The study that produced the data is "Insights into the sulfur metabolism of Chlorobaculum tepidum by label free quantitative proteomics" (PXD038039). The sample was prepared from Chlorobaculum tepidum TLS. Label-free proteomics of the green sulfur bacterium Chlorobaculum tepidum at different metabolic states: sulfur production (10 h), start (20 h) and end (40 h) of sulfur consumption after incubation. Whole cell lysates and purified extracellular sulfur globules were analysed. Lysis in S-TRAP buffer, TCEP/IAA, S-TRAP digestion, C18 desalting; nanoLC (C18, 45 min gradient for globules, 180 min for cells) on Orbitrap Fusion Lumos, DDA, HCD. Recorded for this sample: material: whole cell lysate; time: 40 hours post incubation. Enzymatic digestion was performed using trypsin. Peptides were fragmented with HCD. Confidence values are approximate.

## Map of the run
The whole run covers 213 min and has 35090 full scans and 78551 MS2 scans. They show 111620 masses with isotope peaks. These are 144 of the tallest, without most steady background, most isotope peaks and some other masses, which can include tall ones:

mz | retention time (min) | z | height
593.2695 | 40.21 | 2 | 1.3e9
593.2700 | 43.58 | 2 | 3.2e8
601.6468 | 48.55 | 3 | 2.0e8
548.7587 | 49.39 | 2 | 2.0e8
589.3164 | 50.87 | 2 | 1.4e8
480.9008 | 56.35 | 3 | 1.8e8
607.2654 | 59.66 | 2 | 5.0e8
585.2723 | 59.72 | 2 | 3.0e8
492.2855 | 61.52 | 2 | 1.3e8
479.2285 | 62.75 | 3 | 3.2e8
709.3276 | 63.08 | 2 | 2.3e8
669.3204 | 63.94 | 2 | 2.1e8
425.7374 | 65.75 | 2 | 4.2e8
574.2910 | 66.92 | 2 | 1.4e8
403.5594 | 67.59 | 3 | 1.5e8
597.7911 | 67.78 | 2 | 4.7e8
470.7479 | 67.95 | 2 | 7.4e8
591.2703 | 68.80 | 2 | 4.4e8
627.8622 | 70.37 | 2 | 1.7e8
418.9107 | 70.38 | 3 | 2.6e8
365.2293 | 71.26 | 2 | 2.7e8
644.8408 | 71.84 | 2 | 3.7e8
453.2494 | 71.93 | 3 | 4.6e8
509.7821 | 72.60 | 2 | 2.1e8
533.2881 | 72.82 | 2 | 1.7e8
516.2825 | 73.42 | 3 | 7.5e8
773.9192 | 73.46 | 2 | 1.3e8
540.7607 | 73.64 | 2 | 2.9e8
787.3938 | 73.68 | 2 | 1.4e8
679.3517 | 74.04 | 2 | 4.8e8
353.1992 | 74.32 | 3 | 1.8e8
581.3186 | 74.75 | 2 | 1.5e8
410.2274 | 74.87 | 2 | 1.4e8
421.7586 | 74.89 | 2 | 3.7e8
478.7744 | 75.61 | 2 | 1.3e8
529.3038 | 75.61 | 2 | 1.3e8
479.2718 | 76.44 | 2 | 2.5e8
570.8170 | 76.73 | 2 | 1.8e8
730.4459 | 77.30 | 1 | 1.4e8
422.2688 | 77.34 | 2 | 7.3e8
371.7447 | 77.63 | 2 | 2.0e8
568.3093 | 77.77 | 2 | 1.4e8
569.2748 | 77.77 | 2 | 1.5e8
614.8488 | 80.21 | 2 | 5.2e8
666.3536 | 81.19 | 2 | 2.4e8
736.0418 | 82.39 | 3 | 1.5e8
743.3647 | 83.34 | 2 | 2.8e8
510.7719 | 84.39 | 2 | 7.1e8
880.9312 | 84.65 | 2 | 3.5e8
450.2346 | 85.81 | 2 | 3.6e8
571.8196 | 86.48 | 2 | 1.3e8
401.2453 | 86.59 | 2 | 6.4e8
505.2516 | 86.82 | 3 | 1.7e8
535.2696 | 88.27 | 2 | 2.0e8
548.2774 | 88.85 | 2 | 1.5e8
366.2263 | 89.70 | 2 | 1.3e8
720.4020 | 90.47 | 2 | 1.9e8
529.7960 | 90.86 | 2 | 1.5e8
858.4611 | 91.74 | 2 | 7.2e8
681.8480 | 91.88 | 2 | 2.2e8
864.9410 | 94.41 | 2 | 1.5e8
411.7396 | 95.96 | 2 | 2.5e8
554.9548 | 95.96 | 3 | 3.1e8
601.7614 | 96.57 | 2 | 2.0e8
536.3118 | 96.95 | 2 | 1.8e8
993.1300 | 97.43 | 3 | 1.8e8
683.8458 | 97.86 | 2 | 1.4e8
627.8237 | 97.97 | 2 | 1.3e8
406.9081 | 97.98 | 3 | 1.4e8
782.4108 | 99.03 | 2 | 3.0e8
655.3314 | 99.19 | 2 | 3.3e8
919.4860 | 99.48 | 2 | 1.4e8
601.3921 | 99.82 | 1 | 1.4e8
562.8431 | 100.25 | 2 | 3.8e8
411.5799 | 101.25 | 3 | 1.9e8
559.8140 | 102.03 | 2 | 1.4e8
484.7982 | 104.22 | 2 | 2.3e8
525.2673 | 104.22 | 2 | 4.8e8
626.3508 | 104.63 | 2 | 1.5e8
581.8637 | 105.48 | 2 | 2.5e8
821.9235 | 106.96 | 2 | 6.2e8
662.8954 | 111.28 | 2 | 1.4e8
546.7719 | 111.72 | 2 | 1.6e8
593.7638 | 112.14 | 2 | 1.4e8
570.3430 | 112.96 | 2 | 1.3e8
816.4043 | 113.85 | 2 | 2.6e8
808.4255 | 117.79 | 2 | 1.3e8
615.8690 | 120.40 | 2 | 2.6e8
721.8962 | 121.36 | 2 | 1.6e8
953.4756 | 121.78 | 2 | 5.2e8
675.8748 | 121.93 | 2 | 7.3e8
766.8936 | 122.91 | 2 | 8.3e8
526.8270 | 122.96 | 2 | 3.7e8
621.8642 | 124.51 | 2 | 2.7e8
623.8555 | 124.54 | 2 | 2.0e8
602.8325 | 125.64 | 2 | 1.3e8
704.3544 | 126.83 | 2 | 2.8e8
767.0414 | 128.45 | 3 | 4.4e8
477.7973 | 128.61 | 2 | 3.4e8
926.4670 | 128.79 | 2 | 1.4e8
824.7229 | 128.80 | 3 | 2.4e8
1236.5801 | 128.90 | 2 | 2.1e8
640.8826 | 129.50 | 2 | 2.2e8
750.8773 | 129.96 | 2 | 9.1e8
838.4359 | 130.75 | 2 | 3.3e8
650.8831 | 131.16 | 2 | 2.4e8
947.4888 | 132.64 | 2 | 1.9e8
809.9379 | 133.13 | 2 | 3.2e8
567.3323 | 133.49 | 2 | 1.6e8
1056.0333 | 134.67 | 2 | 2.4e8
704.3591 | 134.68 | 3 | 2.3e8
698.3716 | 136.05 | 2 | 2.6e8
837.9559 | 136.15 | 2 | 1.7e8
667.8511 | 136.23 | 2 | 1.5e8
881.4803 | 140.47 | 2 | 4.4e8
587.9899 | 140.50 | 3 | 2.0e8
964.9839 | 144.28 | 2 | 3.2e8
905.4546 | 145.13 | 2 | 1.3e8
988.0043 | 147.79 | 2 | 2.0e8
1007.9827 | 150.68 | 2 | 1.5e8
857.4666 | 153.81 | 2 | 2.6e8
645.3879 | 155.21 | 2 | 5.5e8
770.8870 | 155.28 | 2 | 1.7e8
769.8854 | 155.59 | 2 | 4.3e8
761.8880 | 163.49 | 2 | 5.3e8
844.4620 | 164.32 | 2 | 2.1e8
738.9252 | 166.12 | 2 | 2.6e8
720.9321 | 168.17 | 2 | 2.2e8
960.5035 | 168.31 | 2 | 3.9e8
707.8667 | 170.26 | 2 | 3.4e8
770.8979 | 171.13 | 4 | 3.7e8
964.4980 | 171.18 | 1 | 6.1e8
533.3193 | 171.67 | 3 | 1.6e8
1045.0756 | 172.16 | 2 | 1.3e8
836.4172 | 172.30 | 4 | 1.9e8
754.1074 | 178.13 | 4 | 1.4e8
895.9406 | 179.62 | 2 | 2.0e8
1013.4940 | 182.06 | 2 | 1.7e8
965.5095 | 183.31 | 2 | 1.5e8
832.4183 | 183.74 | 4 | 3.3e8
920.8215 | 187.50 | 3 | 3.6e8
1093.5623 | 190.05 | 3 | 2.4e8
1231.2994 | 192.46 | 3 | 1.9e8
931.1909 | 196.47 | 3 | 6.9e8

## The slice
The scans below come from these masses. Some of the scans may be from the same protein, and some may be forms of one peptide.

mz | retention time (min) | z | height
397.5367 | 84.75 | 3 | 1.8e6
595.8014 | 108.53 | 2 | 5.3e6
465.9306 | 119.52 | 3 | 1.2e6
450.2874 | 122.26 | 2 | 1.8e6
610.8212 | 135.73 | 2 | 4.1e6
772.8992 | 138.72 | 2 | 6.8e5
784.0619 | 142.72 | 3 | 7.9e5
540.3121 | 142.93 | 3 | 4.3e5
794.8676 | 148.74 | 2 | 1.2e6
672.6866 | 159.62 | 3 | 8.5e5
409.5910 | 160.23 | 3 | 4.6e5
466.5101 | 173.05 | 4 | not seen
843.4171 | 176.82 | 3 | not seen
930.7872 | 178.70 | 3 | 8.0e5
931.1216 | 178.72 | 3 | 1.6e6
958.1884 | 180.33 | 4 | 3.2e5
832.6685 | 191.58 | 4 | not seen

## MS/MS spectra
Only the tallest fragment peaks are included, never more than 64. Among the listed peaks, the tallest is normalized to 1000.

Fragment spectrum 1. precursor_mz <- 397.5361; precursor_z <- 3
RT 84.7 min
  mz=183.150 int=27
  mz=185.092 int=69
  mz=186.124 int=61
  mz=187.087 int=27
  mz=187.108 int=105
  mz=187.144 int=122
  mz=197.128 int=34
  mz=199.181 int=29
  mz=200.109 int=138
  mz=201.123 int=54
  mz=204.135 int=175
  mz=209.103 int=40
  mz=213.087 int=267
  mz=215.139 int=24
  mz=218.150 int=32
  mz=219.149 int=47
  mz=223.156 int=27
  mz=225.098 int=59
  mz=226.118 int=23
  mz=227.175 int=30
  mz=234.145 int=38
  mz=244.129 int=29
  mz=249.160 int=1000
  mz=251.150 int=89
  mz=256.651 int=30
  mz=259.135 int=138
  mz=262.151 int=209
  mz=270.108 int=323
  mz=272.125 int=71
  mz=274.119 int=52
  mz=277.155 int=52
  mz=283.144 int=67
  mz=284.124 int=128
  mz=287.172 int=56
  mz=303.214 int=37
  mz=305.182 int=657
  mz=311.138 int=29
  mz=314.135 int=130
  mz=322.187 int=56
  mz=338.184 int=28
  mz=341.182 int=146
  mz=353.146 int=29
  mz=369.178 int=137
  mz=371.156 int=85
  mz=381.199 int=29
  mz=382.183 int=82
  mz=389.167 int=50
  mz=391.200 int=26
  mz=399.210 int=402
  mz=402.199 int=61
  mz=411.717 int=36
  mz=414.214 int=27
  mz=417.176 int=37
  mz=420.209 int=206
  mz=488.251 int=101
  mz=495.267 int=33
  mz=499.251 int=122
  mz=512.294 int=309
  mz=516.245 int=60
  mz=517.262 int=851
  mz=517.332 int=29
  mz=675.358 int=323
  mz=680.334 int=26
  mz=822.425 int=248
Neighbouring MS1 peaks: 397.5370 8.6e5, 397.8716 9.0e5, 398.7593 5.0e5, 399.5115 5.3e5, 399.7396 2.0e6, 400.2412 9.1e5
Peptide: EWTVGEWRK
Posterior probability: 70%
Lower-ranked matches: none found
From: Lipoprotein, putative (CT0872, Q8KE20), if the peptide is right
Fragment matches:
303.214 y2 +RK
675.358 y5 +GEW
338.184 y5++
417.176 b3 +EWT
516.245 b4 +V
488.251 a4

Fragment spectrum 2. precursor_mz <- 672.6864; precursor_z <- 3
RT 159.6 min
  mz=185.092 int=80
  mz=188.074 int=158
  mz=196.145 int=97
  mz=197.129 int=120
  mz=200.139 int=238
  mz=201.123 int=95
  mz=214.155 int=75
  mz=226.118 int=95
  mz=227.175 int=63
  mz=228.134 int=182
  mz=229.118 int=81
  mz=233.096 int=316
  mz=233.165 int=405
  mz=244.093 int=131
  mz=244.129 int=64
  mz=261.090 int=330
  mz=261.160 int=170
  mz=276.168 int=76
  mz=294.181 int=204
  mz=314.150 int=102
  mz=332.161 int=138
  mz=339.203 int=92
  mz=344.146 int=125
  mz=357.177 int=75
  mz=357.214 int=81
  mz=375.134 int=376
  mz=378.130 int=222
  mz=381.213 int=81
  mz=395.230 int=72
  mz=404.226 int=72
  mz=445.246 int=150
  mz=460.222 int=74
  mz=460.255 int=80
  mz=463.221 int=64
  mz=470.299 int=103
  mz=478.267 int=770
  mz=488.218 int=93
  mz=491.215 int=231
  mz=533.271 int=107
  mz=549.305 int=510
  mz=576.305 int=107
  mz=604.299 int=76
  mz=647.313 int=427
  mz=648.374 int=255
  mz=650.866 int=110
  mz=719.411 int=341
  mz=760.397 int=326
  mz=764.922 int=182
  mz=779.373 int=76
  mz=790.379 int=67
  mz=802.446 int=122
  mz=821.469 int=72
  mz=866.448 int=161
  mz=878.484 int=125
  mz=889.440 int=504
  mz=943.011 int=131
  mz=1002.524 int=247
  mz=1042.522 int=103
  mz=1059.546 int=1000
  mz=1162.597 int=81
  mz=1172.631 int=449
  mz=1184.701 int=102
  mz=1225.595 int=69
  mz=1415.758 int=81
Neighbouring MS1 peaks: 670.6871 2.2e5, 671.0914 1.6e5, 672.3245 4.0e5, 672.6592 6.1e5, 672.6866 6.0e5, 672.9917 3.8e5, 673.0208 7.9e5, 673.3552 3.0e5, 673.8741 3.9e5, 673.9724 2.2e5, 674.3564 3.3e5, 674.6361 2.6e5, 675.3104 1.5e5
Peptide: MENILDKLGIELNEQTR
Posterior probability: 99%
Lower-ranked matches: none found
From: Lipoprotein, putative (CT0872, Q8KE20)
Fragment matches:
276.168 y2 +TR
404.226 y3 +Q
533.271 y4 +E
647.313 y5 +N
760.397 y6 +L
889.440 y7 +E
1002.524 y8 +I
1059.546 y9 +G
1172.631 y10 +L
650.866 y11++ +K
1415.758 y12 +D
764.922 y13++ +L
821.469 y14++ +I
878.484 y15++ +N
943.011 y16++ +E
261.090 b2 +ME
375.134 b3 +N
488.218 b4 +I
1042.522 y9-NH3
233.096 a2
460.222 a4
200.139 internal NI-CO
201.123 internal LD-CO
227.175 internal IL
228.134 internal NI
229.118 internal LD
244.093 internal EN
244.129 internal DK
357.177 internal ENI
357.214 internal LDK
470.299 internal ILDK
Apparently also in the isolation window: LFDDIWSGSQM[+15.9949]AVAPSFK, 3+, precursor 672.32. Ions: b2 261.160, y2 294.181, y3 381.213, y4 478.267, b4 491.215, y5 549.305, b5 604.299, y6 648.374, y7 719.411, b6 790.379, y8 866.448, y12 1225.595

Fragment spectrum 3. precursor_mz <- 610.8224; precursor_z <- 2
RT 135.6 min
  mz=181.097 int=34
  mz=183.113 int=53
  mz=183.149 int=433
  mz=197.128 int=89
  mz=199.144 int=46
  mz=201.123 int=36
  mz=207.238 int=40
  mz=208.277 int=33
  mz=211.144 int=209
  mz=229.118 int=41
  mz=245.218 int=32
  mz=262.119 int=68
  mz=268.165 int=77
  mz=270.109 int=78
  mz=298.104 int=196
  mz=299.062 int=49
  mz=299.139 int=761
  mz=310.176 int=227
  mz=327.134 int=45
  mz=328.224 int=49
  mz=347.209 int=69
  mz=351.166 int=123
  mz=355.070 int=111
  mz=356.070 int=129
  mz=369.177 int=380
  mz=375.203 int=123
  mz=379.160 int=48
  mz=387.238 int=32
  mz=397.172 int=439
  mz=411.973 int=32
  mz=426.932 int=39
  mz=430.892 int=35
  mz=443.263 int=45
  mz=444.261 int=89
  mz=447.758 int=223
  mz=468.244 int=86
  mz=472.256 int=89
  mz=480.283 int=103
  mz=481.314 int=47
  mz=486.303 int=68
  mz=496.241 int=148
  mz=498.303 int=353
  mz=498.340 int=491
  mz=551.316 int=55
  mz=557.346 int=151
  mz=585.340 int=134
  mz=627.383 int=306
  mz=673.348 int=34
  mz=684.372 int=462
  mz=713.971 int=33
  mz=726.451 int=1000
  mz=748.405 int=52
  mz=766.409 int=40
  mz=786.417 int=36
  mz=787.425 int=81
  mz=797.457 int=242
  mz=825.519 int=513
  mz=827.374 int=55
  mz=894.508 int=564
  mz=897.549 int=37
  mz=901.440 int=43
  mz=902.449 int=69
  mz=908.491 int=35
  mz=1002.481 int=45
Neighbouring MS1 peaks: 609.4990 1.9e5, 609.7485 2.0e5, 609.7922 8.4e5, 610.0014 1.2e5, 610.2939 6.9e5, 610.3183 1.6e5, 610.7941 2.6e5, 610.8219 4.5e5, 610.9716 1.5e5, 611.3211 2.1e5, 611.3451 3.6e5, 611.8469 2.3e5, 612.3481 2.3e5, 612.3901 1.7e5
Peptide: YYPLGFGIYK
Posterior probability: 99%
Lower-ranked matches: none found
From: Lipoprotein, putative (CT0872, Q8KE20)
Fragment matches:
310.176 y2 +YK
480.283 y4 +GI
684.372 y6 +GF
797.457 y7 +L
894.508 y8 +P
447.758 y8++
327.134 b2 +YY
299.139 a2
262.119 internal GFG
268.165 internal PLG
375.203 internal LGFG
472.256 internal PLGFG
585.340 internal PLGFGI

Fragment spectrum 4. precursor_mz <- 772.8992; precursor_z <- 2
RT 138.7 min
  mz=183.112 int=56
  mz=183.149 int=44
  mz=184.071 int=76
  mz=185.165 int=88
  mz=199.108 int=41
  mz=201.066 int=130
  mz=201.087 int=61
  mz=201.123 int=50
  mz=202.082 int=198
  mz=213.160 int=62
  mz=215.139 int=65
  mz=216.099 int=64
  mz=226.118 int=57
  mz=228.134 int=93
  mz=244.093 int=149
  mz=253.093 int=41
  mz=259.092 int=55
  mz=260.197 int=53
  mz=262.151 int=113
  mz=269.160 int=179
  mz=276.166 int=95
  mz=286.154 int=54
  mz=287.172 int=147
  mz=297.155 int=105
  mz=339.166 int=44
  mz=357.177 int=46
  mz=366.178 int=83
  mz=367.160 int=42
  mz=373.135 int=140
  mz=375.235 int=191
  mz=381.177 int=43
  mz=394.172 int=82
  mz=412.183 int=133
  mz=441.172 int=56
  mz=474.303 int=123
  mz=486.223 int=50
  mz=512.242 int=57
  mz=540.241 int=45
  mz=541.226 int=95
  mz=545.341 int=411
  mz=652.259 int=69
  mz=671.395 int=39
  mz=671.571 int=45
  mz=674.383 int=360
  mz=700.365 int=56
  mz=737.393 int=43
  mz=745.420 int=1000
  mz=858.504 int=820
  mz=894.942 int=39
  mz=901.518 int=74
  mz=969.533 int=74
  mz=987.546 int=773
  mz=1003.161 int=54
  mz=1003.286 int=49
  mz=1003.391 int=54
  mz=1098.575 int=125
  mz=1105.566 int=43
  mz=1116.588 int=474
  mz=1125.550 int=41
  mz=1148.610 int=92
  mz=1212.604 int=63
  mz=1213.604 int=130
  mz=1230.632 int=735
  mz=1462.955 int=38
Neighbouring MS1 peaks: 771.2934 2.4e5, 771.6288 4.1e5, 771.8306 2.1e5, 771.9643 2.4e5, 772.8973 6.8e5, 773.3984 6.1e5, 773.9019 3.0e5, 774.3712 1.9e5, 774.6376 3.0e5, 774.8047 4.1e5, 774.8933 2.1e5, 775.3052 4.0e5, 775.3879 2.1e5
Peptide: GGSLNEEIAEAVLSR
Posterior probability: 99%
Lower-ranked matches: none found
From: Ribosomal RNA small subunit methyltransferase G (rsmG, Q8KAK0)
Fragment matches:
262.151 y2 +SR
375.235 y3 +L
474.303 y4 +V
545.341 y5 +A
674.383 y6 +E
745.420 y7 +A
858.504 y8 +I
987.546 y9 +E
1116.588 y10 +E
1230.632 y11 +N
202.082 b3 +GGS
969.533 y9-H2O
1098.575 y10-H2O
1213.604 y11-NH3
184.071 b3-H2O
297.155 b4-H2O
412.183 b5-NH3
540.241 b6-H2O
541.226 b6-NH3
183.112 internal SL-H2O
185.165 internal VL-CO
201.087 internal AE
201.123 internal SL
213.160 internal VL
216.099 internal NE-CO
228.134 internal LN
244.093 internal NE
259.092 internal EE
339.166 internal LNE-H2O
357.177 internal LNE
373.135 internal NEE
486.223 internal LNEE

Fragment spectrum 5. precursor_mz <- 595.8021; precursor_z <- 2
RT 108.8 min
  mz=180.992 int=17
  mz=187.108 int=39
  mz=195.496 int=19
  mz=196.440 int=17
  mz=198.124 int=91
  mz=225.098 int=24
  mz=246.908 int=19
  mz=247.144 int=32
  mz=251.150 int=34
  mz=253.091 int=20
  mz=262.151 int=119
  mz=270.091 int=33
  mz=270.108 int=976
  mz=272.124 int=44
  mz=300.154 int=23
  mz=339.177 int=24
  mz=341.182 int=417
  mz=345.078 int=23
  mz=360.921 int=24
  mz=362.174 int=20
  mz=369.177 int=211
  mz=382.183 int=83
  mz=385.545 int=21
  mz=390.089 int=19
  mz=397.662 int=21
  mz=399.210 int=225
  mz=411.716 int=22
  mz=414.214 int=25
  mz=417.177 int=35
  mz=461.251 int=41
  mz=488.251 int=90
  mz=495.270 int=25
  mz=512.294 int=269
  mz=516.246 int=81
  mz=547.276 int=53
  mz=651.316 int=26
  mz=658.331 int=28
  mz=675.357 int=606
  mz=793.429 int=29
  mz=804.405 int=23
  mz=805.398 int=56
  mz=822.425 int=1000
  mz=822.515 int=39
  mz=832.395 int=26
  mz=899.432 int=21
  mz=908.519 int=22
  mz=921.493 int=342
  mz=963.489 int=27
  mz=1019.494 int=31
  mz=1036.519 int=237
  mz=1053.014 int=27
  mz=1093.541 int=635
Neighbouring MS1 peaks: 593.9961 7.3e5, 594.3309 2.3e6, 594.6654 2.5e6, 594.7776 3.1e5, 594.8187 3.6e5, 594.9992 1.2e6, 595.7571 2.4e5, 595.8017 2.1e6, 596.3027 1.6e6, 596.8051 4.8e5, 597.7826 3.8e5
Peptide: EWTVGEWRK
Posterior probability: 75%
Lower-ranked matches: none found
From: Lipoprotein, putative (CT0872, Q8KE20), if the peptide is right
Fragment matches:
675.357 y5
417.177 b3 +EWT
516.246 b4 +V
658.331 y5-NH3
488.251 a4

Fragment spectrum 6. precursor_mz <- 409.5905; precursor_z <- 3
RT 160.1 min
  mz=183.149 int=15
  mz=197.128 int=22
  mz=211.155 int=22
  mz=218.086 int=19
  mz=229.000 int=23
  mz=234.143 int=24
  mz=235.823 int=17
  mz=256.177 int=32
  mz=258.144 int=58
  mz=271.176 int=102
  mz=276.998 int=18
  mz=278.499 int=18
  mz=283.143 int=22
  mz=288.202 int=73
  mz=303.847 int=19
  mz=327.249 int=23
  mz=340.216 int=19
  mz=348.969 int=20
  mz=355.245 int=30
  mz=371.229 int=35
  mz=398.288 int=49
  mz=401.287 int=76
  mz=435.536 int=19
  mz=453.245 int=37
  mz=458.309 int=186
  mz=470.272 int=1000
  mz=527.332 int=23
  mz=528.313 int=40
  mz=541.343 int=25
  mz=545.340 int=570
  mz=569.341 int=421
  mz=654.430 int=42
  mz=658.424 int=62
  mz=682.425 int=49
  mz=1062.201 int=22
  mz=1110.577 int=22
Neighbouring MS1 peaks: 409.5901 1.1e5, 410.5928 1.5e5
Peptide: RVVDVLSGILR
Posterior probability: 99%
Lower-ranked matches: none found
From: Exopolyphosphatase, putative (CT1713, Q8KBS0)
Fragment matches:
288.202 y2 +LR
401.287 y3 +I
458.309 y4 +G
545.340 y5 +S
658.424 y6 +L
256.177 b2 +RV
355.245 b3 +V
470.272 b4 +D
569.341 b5 +V
682.425 b6 +L
271.176 y2-NH3
527.332 y5-H2O
528.313 y5-NH3
453.245 b4-NH3
327.249 a3
541.343 a5
654.430 a6
258.144 internal LSG
371.229 internal LSGI

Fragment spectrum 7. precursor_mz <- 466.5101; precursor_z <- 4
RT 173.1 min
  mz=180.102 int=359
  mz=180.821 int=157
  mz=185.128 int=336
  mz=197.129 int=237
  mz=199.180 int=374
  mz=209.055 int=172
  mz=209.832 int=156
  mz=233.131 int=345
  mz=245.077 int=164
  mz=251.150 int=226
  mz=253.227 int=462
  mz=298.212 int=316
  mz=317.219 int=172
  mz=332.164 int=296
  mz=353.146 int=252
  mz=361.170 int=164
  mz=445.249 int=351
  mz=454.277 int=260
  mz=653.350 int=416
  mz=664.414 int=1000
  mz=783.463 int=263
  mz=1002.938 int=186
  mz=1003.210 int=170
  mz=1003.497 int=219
Peptide: LALM[+15.9949]LFDELHPLHGLK
Posterior probability: 90%
Lower-ranked matches: none found
From: Exopolyphosphatase, putative (CT1713, Q8KBS0)
Fragment matches:
317.219 y3 +GLK
454.277 y4 +H
664.414 y6 +PL
653.350 y11++
185.128 b2 +LA
298.212 b3 +L
445.249 b4 +M[+15.9949]
245.077 internal DE
251.150 internal LH
332.164 internal ALM[+15.9949]

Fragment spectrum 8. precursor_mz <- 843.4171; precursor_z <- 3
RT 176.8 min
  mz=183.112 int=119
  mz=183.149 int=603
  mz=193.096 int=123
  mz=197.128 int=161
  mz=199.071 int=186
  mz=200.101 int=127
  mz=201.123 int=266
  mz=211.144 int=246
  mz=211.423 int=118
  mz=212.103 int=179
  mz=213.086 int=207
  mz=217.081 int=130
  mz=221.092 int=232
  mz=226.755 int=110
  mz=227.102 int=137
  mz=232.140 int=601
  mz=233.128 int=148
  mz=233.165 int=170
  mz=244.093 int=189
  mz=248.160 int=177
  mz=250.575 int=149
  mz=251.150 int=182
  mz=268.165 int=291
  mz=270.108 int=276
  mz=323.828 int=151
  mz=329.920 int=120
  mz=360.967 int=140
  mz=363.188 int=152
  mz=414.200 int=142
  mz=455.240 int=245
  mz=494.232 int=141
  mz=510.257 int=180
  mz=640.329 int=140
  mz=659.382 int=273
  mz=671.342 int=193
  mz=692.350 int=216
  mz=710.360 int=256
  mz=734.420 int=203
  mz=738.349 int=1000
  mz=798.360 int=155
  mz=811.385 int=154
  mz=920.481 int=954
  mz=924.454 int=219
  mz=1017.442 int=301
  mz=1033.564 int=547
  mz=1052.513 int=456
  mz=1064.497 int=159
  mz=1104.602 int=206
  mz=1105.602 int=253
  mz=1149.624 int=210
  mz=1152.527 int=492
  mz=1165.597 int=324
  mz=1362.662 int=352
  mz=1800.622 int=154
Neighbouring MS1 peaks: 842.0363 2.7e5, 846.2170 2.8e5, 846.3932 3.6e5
Peptide: HLGFPASVDQLPIGEIDPMFSEK at M+1
Posterior probability: 90%
Lower-ranked matches: none found
From: Ribosomal RNA small subunit methyltransferase G (rsmG, Q8KAK0)
Fragment matches:
363.188 y3 +SEK
510.257 y4 +F
738.349 y6 +PM
1152.527 y10
1362.662 y12 +PI
251.150 b2 +HL
455.240 b4 +GF
710.360 b7 +PAS
924.454 b9 +VD
1052.513 b10 +Q
1165.597 b11 +L
692.350 b7-H2O
268.165 internal PIG

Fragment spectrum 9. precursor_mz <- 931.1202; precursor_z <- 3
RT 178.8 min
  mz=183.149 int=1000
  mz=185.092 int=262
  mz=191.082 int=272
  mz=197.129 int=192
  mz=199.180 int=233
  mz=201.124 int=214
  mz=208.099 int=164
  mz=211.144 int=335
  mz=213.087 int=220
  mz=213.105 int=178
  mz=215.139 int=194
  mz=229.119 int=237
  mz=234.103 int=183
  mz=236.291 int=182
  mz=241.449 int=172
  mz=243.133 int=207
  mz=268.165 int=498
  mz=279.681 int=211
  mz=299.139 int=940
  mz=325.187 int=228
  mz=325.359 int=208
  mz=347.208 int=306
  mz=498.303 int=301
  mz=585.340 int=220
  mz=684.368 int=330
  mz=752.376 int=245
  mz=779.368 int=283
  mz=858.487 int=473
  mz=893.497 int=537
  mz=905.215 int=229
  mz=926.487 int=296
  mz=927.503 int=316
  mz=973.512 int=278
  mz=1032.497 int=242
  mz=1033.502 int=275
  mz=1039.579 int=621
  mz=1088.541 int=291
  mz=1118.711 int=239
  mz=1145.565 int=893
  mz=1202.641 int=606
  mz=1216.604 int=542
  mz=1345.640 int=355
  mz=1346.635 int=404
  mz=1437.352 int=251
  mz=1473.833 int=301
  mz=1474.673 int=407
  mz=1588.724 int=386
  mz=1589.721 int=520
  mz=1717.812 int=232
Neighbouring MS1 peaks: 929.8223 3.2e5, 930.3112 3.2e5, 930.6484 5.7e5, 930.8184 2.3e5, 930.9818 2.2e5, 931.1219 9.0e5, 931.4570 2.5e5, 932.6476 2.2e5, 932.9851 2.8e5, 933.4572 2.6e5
Peptide: YYPLGFGIYKNEEAGDDFYFLIR at M+1
Posterior probability: 90%
Lower-ranked matches: none found
From: Lipoprotein, putative (CT0872, Q8KE20)
Fragment matches:
858.487 y6
973.512 y7 +D
1088.541 y8 +D
1145.565 y9 +G
1216.604 y10 +A
1345.640 y11 +E
1474.673 y12 +E
1588.724 y13 +N
779.368 b13-NH3++
299.139 a2
268.165 internal PLG
585.340 internal PLGFGI
1346.635 y11 isotope
1589.721 y13 isotope

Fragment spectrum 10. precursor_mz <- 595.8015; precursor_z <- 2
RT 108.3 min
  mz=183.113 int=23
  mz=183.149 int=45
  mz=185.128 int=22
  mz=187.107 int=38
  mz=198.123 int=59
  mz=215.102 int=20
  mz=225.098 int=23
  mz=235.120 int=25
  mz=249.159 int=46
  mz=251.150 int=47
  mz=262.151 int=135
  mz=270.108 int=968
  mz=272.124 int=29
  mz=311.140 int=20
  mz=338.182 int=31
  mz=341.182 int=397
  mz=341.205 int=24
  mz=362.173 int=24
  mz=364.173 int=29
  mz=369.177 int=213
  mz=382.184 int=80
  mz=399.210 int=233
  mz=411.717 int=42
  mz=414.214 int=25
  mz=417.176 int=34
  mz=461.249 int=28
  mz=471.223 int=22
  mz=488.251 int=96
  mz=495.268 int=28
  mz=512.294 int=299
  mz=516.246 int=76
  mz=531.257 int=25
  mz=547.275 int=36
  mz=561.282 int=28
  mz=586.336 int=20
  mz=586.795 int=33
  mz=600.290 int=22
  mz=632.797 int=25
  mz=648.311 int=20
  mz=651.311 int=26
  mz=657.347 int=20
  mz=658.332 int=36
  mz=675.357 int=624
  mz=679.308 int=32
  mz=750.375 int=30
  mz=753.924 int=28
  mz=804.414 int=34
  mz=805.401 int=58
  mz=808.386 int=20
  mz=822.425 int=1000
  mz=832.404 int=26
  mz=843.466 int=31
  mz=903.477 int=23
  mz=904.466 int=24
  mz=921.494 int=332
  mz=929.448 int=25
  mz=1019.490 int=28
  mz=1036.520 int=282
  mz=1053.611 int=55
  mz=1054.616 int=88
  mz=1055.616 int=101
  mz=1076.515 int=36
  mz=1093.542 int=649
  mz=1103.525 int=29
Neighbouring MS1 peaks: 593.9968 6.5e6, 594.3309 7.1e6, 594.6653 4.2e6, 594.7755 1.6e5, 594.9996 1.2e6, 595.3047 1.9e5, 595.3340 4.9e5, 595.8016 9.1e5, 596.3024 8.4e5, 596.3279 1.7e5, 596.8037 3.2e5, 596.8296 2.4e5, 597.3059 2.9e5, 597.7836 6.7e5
Peptide: EWTVGEWRK
Posterior probability: 65%
Lower-ranked matches: none found
From: Lipoprotein, putative (CT0872, Q8KE20), if the peptide is right
Fragment matches:
675.357 y5
338.182 y5++
417.176 b3 +EWT
516.246 b4 +V
657.347 y5-H2O
658.332 y5-NH3
488.251 a4
586.795 precursor-H2O++

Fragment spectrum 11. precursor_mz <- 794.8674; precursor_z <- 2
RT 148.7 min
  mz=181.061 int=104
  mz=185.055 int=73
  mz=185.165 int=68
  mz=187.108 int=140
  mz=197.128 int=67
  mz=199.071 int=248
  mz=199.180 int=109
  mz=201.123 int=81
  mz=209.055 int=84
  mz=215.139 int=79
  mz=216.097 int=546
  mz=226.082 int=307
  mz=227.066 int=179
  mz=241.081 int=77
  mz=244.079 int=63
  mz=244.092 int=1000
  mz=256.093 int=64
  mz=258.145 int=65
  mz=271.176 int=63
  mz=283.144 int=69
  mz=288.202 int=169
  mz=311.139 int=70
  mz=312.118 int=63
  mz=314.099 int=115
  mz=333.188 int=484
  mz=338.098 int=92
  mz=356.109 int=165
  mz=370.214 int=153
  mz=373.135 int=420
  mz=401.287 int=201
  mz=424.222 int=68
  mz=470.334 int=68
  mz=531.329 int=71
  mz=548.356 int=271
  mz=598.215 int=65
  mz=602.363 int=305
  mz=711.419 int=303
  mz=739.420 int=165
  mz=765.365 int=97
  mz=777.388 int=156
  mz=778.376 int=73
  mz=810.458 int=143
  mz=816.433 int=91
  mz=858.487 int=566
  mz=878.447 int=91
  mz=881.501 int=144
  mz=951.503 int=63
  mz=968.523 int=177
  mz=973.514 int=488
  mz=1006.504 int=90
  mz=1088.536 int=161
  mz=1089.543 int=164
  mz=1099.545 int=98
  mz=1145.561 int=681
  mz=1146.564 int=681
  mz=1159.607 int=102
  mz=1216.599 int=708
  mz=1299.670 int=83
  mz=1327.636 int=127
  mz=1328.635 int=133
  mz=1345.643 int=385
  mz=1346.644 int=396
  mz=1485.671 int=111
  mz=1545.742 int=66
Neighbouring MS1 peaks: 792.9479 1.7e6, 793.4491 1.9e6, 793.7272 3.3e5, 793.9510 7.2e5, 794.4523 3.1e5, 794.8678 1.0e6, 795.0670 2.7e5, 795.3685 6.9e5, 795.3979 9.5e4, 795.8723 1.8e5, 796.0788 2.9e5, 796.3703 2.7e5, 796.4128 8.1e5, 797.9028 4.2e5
Peptide: NEEAGDDFYFLIR
Posterior probability: 99%
Lower-ranked matches: none found
From: Lipoprotein, putative (CT0872, Q8KE20)
Fragment matches:
288.202 y2 +IR
401.287 y3 +L
548.356 y4 +F
711.419 y5 +Y
858.487 y6 +F
973.514 y7 +D
1088.536 y8 +D
1145.561 y9 +G
1216.599 y10 +A
1345.643 y11 +E
244.092 b2 +NE
373.135 b3 +E
271.176 y2-NH3
531.329 y4-NH3
1327.636 y11-H2O
226.082 b2-H2O
227.066 b2-NH3
356.109 b3-NH3
598.215 b6-H2O
216.097 a2
283.144 internal FY-CO
311.139 internal FY
424.222 internal YFL
1089.543 y8 isotope
1146.564 y9 isotope
1328.635 y11-H2O isotope
1346.644 y11 isotope

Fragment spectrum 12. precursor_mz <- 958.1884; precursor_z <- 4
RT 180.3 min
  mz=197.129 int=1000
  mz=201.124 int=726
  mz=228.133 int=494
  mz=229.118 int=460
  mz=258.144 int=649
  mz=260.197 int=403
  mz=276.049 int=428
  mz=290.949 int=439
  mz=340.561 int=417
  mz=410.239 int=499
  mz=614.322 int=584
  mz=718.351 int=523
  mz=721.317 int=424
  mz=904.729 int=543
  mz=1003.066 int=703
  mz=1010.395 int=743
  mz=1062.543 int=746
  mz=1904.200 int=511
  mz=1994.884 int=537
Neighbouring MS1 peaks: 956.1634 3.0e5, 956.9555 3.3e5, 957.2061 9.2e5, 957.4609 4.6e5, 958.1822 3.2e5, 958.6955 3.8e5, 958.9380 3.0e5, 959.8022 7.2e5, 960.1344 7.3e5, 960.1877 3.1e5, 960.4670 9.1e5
Peptide: not identified

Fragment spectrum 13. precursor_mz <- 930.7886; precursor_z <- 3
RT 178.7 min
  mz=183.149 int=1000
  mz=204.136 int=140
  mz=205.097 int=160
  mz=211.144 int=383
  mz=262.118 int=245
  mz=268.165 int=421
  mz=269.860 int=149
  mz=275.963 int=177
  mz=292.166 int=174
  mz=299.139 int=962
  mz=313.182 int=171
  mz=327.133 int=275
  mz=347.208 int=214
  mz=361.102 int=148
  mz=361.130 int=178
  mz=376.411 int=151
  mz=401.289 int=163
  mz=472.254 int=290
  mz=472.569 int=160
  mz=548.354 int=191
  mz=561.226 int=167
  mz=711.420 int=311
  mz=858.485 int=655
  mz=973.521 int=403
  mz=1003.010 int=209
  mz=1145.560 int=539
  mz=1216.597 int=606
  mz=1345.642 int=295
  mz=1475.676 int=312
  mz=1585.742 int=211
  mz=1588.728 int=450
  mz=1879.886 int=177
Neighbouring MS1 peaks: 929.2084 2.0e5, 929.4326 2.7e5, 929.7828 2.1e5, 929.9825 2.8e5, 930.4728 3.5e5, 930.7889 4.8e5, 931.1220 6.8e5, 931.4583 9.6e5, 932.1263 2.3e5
Compared with scan 11, the neutral mass is about 1201.62 Da heavier. The peaks in common include that scan's y3, y4, y5, y6, y7, y9, y10 and y11.
Peptide: YYPLGFGIYKNEEAGDDFYFLIR
Posterior probability: 99%
Lower-ranked matches: none found
From: Lipoprotein, putative (CT0872, Q8KE20)
Fragment matches:
401.289 y3 +LIR
548.354 y4 +F
711.420 y5 +Y
858.485 y6 +F
973.521 y7 +D
1145.560 y9 +GD
1216.597 y10 +A
1345.642 y11 +E
1588.728 y13 +NE
1879.886 y15 +YK
327.133 b2 +YY
299.139 a2
183.149 internal PL-CO
205.097 internal GF
211.144 internal PL
262.118 internal GFG
268.165 internal PLG
292.166 internal YK
472.254 internal PLGFG

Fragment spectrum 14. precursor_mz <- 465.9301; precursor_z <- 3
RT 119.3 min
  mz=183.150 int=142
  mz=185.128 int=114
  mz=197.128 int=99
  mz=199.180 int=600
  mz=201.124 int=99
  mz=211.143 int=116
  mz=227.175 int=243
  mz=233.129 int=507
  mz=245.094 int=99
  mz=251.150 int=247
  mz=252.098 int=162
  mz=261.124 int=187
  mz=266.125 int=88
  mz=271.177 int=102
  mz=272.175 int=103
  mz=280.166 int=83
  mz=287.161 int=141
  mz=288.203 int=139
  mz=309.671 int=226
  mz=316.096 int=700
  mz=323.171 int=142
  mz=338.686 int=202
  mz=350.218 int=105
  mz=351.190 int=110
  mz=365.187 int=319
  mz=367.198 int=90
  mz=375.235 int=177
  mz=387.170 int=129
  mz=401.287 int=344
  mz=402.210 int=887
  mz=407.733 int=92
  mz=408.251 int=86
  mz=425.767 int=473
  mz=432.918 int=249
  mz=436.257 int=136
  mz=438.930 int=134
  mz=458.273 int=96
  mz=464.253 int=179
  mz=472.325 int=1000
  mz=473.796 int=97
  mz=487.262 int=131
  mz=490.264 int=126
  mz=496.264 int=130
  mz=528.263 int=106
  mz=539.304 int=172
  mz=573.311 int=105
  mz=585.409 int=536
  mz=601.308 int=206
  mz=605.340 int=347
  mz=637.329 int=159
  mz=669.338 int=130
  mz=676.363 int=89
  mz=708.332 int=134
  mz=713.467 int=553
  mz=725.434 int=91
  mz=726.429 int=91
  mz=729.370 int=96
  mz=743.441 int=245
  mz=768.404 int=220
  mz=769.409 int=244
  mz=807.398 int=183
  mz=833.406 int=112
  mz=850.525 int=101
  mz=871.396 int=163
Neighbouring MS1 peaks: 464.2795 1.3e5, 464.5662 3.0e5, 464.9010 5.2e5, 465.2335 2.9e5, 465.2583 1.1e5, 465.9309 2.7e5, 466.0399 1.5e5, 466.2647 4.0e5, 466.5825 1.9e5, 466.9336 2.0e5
Peptide: EGM[+15.9949]VLHQIALIR
Posterior probability: 99%
Lower-ranked matches: none found
From: Exopolyphosphatase, putative (CT1713, Q8KBS0)
Fragment matches:
288.203 y2 +IR
401.287 y3 +L
472.325 y4 +A
585.409 y5 +I
713.467 y6 +Q
850.525 y7 +H
425.767 y7++
271.177 y2-NH3
473.796 y8-NH3++
316.096 b3-H2O
350.218 internal VLH

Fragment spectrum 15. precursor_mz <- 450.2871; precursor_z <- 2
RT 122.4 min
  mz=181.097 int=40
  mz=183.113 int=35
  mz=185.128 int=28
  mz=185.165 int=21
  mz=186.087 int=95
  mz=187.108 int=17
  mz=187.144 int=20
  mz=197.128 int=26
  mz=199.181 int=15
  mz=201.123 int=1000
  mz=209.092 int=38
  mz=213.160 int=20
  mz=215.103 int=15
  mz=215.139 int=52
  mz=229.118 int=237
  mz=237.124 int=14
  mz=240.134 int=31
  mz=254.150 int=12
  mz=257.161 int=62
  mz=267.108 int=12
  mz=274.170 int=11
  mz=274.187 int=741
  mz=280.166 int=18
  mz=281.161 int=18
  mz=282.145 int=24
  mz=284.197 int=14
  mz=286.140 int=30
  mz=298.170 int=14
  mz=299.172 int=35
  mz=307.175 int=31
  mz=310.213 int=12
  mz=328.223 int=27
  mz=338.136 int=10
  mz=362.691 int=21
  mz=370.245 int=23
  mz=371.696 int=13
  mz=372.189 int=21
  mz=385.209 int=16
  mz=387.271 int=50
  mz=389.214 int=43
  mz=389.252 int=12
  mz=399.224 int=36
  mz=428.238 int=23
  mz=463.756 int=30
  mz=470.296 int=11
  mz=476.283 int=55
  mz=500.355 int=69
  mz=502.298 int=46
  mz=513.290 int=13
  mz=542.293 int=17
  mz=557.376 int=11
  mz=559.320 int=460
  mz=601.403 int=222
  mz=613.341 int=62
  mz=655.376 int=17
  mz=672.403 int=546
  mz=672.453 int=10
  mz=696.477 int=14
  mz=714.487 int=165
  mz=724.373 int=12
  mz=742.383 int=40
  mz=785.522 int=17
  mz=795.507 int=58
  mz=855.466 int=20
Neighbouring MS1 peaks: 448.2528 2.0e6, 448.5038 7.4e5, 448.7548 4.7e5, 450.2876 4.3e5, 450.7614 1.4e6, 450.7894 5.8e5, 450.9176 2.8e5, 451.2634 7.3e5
Peptide: NALTLLVR
Posterior probability: 99%
Lower-ranked matches: none found
From: Ribosomal RNA small subunit methyltransferase G (rsmG, Q8KAK0)
Fragment matches:
274.187 y2 +VR
387.271 y3 +L
500.355 y4 +L
601.403 y5 +T
714.487 y6 +L
785.522 y7 +A
186.087 b2 +NA
299.172 b3 +L
257.161 y2-NH3
370.245 y3-NH3
696.477 y6-H2O
281.161 b3-H2O
282.145 b3-NH3
310.213 internal LTL-H2O
328.223 internal LTL
Apparently also in the isolation window: DILGLDVR, 2+, precursor 450.76. Ions: b2 229.118, y3 389.214, b4 399.224, y4 502.298, y5 559.320, y6 672.403

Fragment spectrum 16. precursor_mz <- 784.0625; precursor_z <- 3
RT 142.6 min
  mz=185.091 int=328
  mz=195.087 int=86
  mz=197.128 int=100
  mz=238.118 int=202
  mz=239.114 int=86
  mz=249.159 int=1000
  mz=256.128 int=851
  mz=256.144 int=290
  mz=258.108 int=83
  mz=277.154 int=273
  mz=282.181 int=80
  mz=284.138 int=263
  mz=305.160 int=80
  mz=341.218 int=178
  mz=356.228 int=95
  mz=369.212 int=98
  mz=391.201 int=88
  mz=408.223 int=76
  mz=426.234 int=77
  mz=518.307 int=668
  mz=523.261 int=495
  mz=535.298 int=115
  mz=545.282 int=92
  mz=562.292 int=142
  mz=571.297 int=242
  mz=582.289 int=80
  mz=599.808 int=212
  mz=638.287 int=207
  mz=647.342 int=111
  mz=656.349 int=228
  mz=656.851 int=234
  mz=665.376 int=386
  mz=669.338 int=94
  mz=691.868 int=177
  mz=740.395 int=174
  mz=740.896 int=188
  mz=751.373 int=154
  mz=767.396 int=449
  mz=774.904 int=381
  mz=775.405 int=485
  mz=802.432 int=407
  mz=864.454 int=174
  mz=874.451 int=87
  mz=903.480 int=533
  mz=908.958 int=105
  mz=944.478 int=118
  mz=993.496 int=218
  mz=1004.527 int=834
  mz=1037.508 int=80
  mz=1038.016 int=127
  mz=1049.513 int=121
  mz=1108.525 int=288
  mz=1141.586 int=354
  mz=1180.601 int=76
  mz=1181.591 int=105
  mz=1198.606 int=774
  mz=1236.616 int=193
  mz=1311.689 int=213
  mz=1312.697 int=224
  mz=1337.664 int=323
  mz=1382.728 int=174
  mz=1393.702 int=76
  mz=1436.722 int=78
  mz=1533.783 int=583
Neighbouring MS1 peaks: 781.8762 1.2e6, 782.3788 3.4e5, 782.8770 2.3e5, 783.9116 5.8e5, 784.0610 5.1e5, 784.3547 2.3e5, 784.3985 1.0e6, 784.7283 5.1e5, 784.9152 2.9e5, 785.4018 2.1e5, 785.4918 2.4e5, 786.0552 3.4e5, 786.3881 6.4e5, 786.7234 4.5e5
Peptide: YIADAPWPVTKDELIDYANR
Posterior probability: 99%
Lower-ranked matches: none found
From: DUF2795 domain-containing protein (CT1668, Q8KBW4)
Fragment matches:
523.261 y4
638.287 y5 +D
751.373 y6 +I
864.454 y7 +L
993.496 y8 +E
1108.525 y9 +D
1236.616 y10 +K
1337.664 y11 +T
669.338 y11++
1436.722 y12 +V
1533.783 y13 +P
767.396 y13++
908.958 y15++ +PW
944.478 y16++ +A
1037.508 y18++ +AD
277.154 b2 +YI
249.159 a2
258.108 internal ADA
1038.016 y18++ isotope

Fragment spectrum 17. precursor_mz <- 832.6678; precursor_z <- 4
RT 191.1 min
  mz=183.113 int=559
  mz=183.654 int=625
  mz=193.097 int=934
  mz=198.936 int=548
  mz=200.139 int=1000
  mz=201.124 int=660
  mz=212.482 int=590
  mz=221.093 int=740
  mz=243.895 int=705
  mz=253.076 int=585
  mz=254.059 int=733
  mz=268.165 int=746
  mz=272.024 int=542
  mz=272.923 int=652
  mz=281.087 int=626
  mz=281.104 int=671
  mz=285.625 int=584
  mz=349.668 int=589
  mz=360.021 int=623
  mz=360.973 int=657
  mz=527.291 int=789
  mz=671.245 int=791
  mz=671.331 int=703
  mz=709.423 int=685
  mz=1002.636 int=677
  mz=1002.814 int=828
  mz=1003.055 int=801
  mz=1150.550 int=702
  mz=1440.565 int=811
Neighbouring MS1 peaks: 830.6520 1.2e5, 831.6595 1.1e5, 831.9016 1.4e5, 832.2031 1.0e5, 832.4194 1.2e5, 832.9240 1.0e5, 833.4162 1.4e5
Peptide: unknown

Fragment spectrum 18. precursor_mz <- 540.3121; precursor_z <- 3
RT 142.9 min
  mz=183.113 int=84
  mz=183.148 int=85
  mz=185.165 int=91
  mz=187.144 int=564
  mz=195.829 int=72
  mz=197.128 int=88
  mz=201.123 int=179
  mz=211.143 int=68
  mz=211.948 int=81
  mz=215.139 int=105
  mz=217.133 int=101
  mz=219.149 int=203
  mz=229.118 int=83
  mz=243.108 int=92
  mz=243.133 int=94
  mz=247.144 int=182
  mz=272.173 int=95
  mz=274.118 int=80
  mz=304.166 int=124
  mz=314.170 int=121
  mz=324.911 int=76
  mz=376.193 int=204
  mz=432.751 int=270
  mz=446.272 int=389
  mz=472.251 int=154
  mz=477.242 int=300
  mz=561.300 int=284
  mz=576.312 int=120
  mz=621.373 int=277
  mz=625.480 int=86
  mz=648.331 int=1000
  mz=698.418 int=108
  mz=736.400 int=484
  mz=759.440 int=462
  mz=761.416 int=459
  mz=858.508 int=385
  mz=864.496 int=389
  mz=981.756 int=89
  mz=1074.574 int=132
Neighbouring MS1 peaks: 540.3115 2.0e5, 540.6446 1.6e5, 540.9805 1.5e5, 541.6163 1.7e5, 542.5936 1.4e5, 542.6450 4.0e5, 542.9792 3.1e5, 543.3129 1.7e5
Peptide: VFGIKDVVISDSALR
Posterior probability: 99%
Lower-ranked matches: none found
From: Exopolyphosphatase, putative (CT1713, Q8KBS0)
Fragment matches:
446.272 y4
561.300 y5 +D
648.331 y6 +S
761.416 y7 +I
1074.574 y10 +DVV
247.144 b2 +VF
304.166 b3 +G
759.440 b7
858.508 b8 +V
219.149 a2
183.113 internal IS-H2O
201.123 internal IS
314.170 internal DVV

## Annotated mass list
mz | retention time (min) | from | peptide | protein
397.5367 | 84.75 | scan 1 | EWTVGEWRK (uncertain) | Lipoprotein, putative (Q8KE20), if the peptide is right
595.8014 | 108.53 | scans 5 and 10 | EWTVGEWRK (uncertain) | Lipoprotein, putative (Q8KE20), if the peptide is right
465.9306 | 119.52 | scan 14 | EGM[+15.9949]VLHQIALIR | Exopolyphosphatase, putative (Q8KBS0)
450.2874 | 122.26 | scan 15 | NALTLLVR | rsmG
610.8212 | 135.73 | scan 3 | YYPLGFGIYK | Lipoprotein, putative (Q8KE20)
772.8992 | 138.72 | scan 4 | GGSLNEEIAEAVLSR | rsmG
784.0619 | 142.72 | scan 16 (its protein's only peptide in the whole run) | YIADAPWPVTKDELIDYANR | DUF2795 domain-containing protein (Q8KBW4) (rests on one peptide)
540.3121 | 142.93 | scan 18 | VFGIKDVVISDSALR | Exopolyphosphatase, putative (Q8KBS0)
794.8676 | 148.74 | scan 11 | NEEAGDDFYFLIR | Lipoprotein, putative (Q8KE20)
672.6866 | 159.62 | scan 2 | MENILDKLGIELNEQTR | Lipoprotein, putative (Q8KE20)
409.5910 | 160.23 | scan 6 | RVVDVLSGILR | Exopolyphosphatase, putative (Q8KBS0)
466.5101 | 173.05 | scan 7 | LALM[+15.9949]LFDELHPLHGLK | Exopolyphosphatase, putative (Q8KBS0)
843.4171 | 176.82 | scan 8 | HLGFPASVDQLPIGEIDPMFSEK at M+1 | rsmG
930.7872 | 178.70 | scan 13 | YYPLGFGIYKNEEAGDDFYFLIR | Lipoprotein, putative (Q8KE20)
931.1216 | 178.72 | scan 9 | YYPLGFGIYKNEEAGDDFYFLIR at M+1 | Lipoprotein, putative (Q8KE20)
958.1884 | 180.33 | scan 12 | unlabelled | -
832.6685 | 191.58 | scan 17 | unlabelled | -

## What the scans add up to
- Scans 2, 3, 9, 11 and 13: 4 peptides of Lipoprotein, putative (CT0872, Q8KE20). These scans cover residues 1-17 and 113-135 of its 256 residues. Scans 1, 5 and 10 may belong here too.
- Scans 4, 8 and 15: 3 peptides of Ribosomal RNA small subunit methyltransferase G (rsmG, Q8KAK0). These scans cover residues 22-29, 171-185 and 188-210 of its 217 residues.
- Scans 6, 7, 14 and 18: 4 peptides of Exopolyphosphatase, putative (CT1713, Q8KBS0). These scans cover residues 291-317, 352-367 and 444-454 of its 518 residues.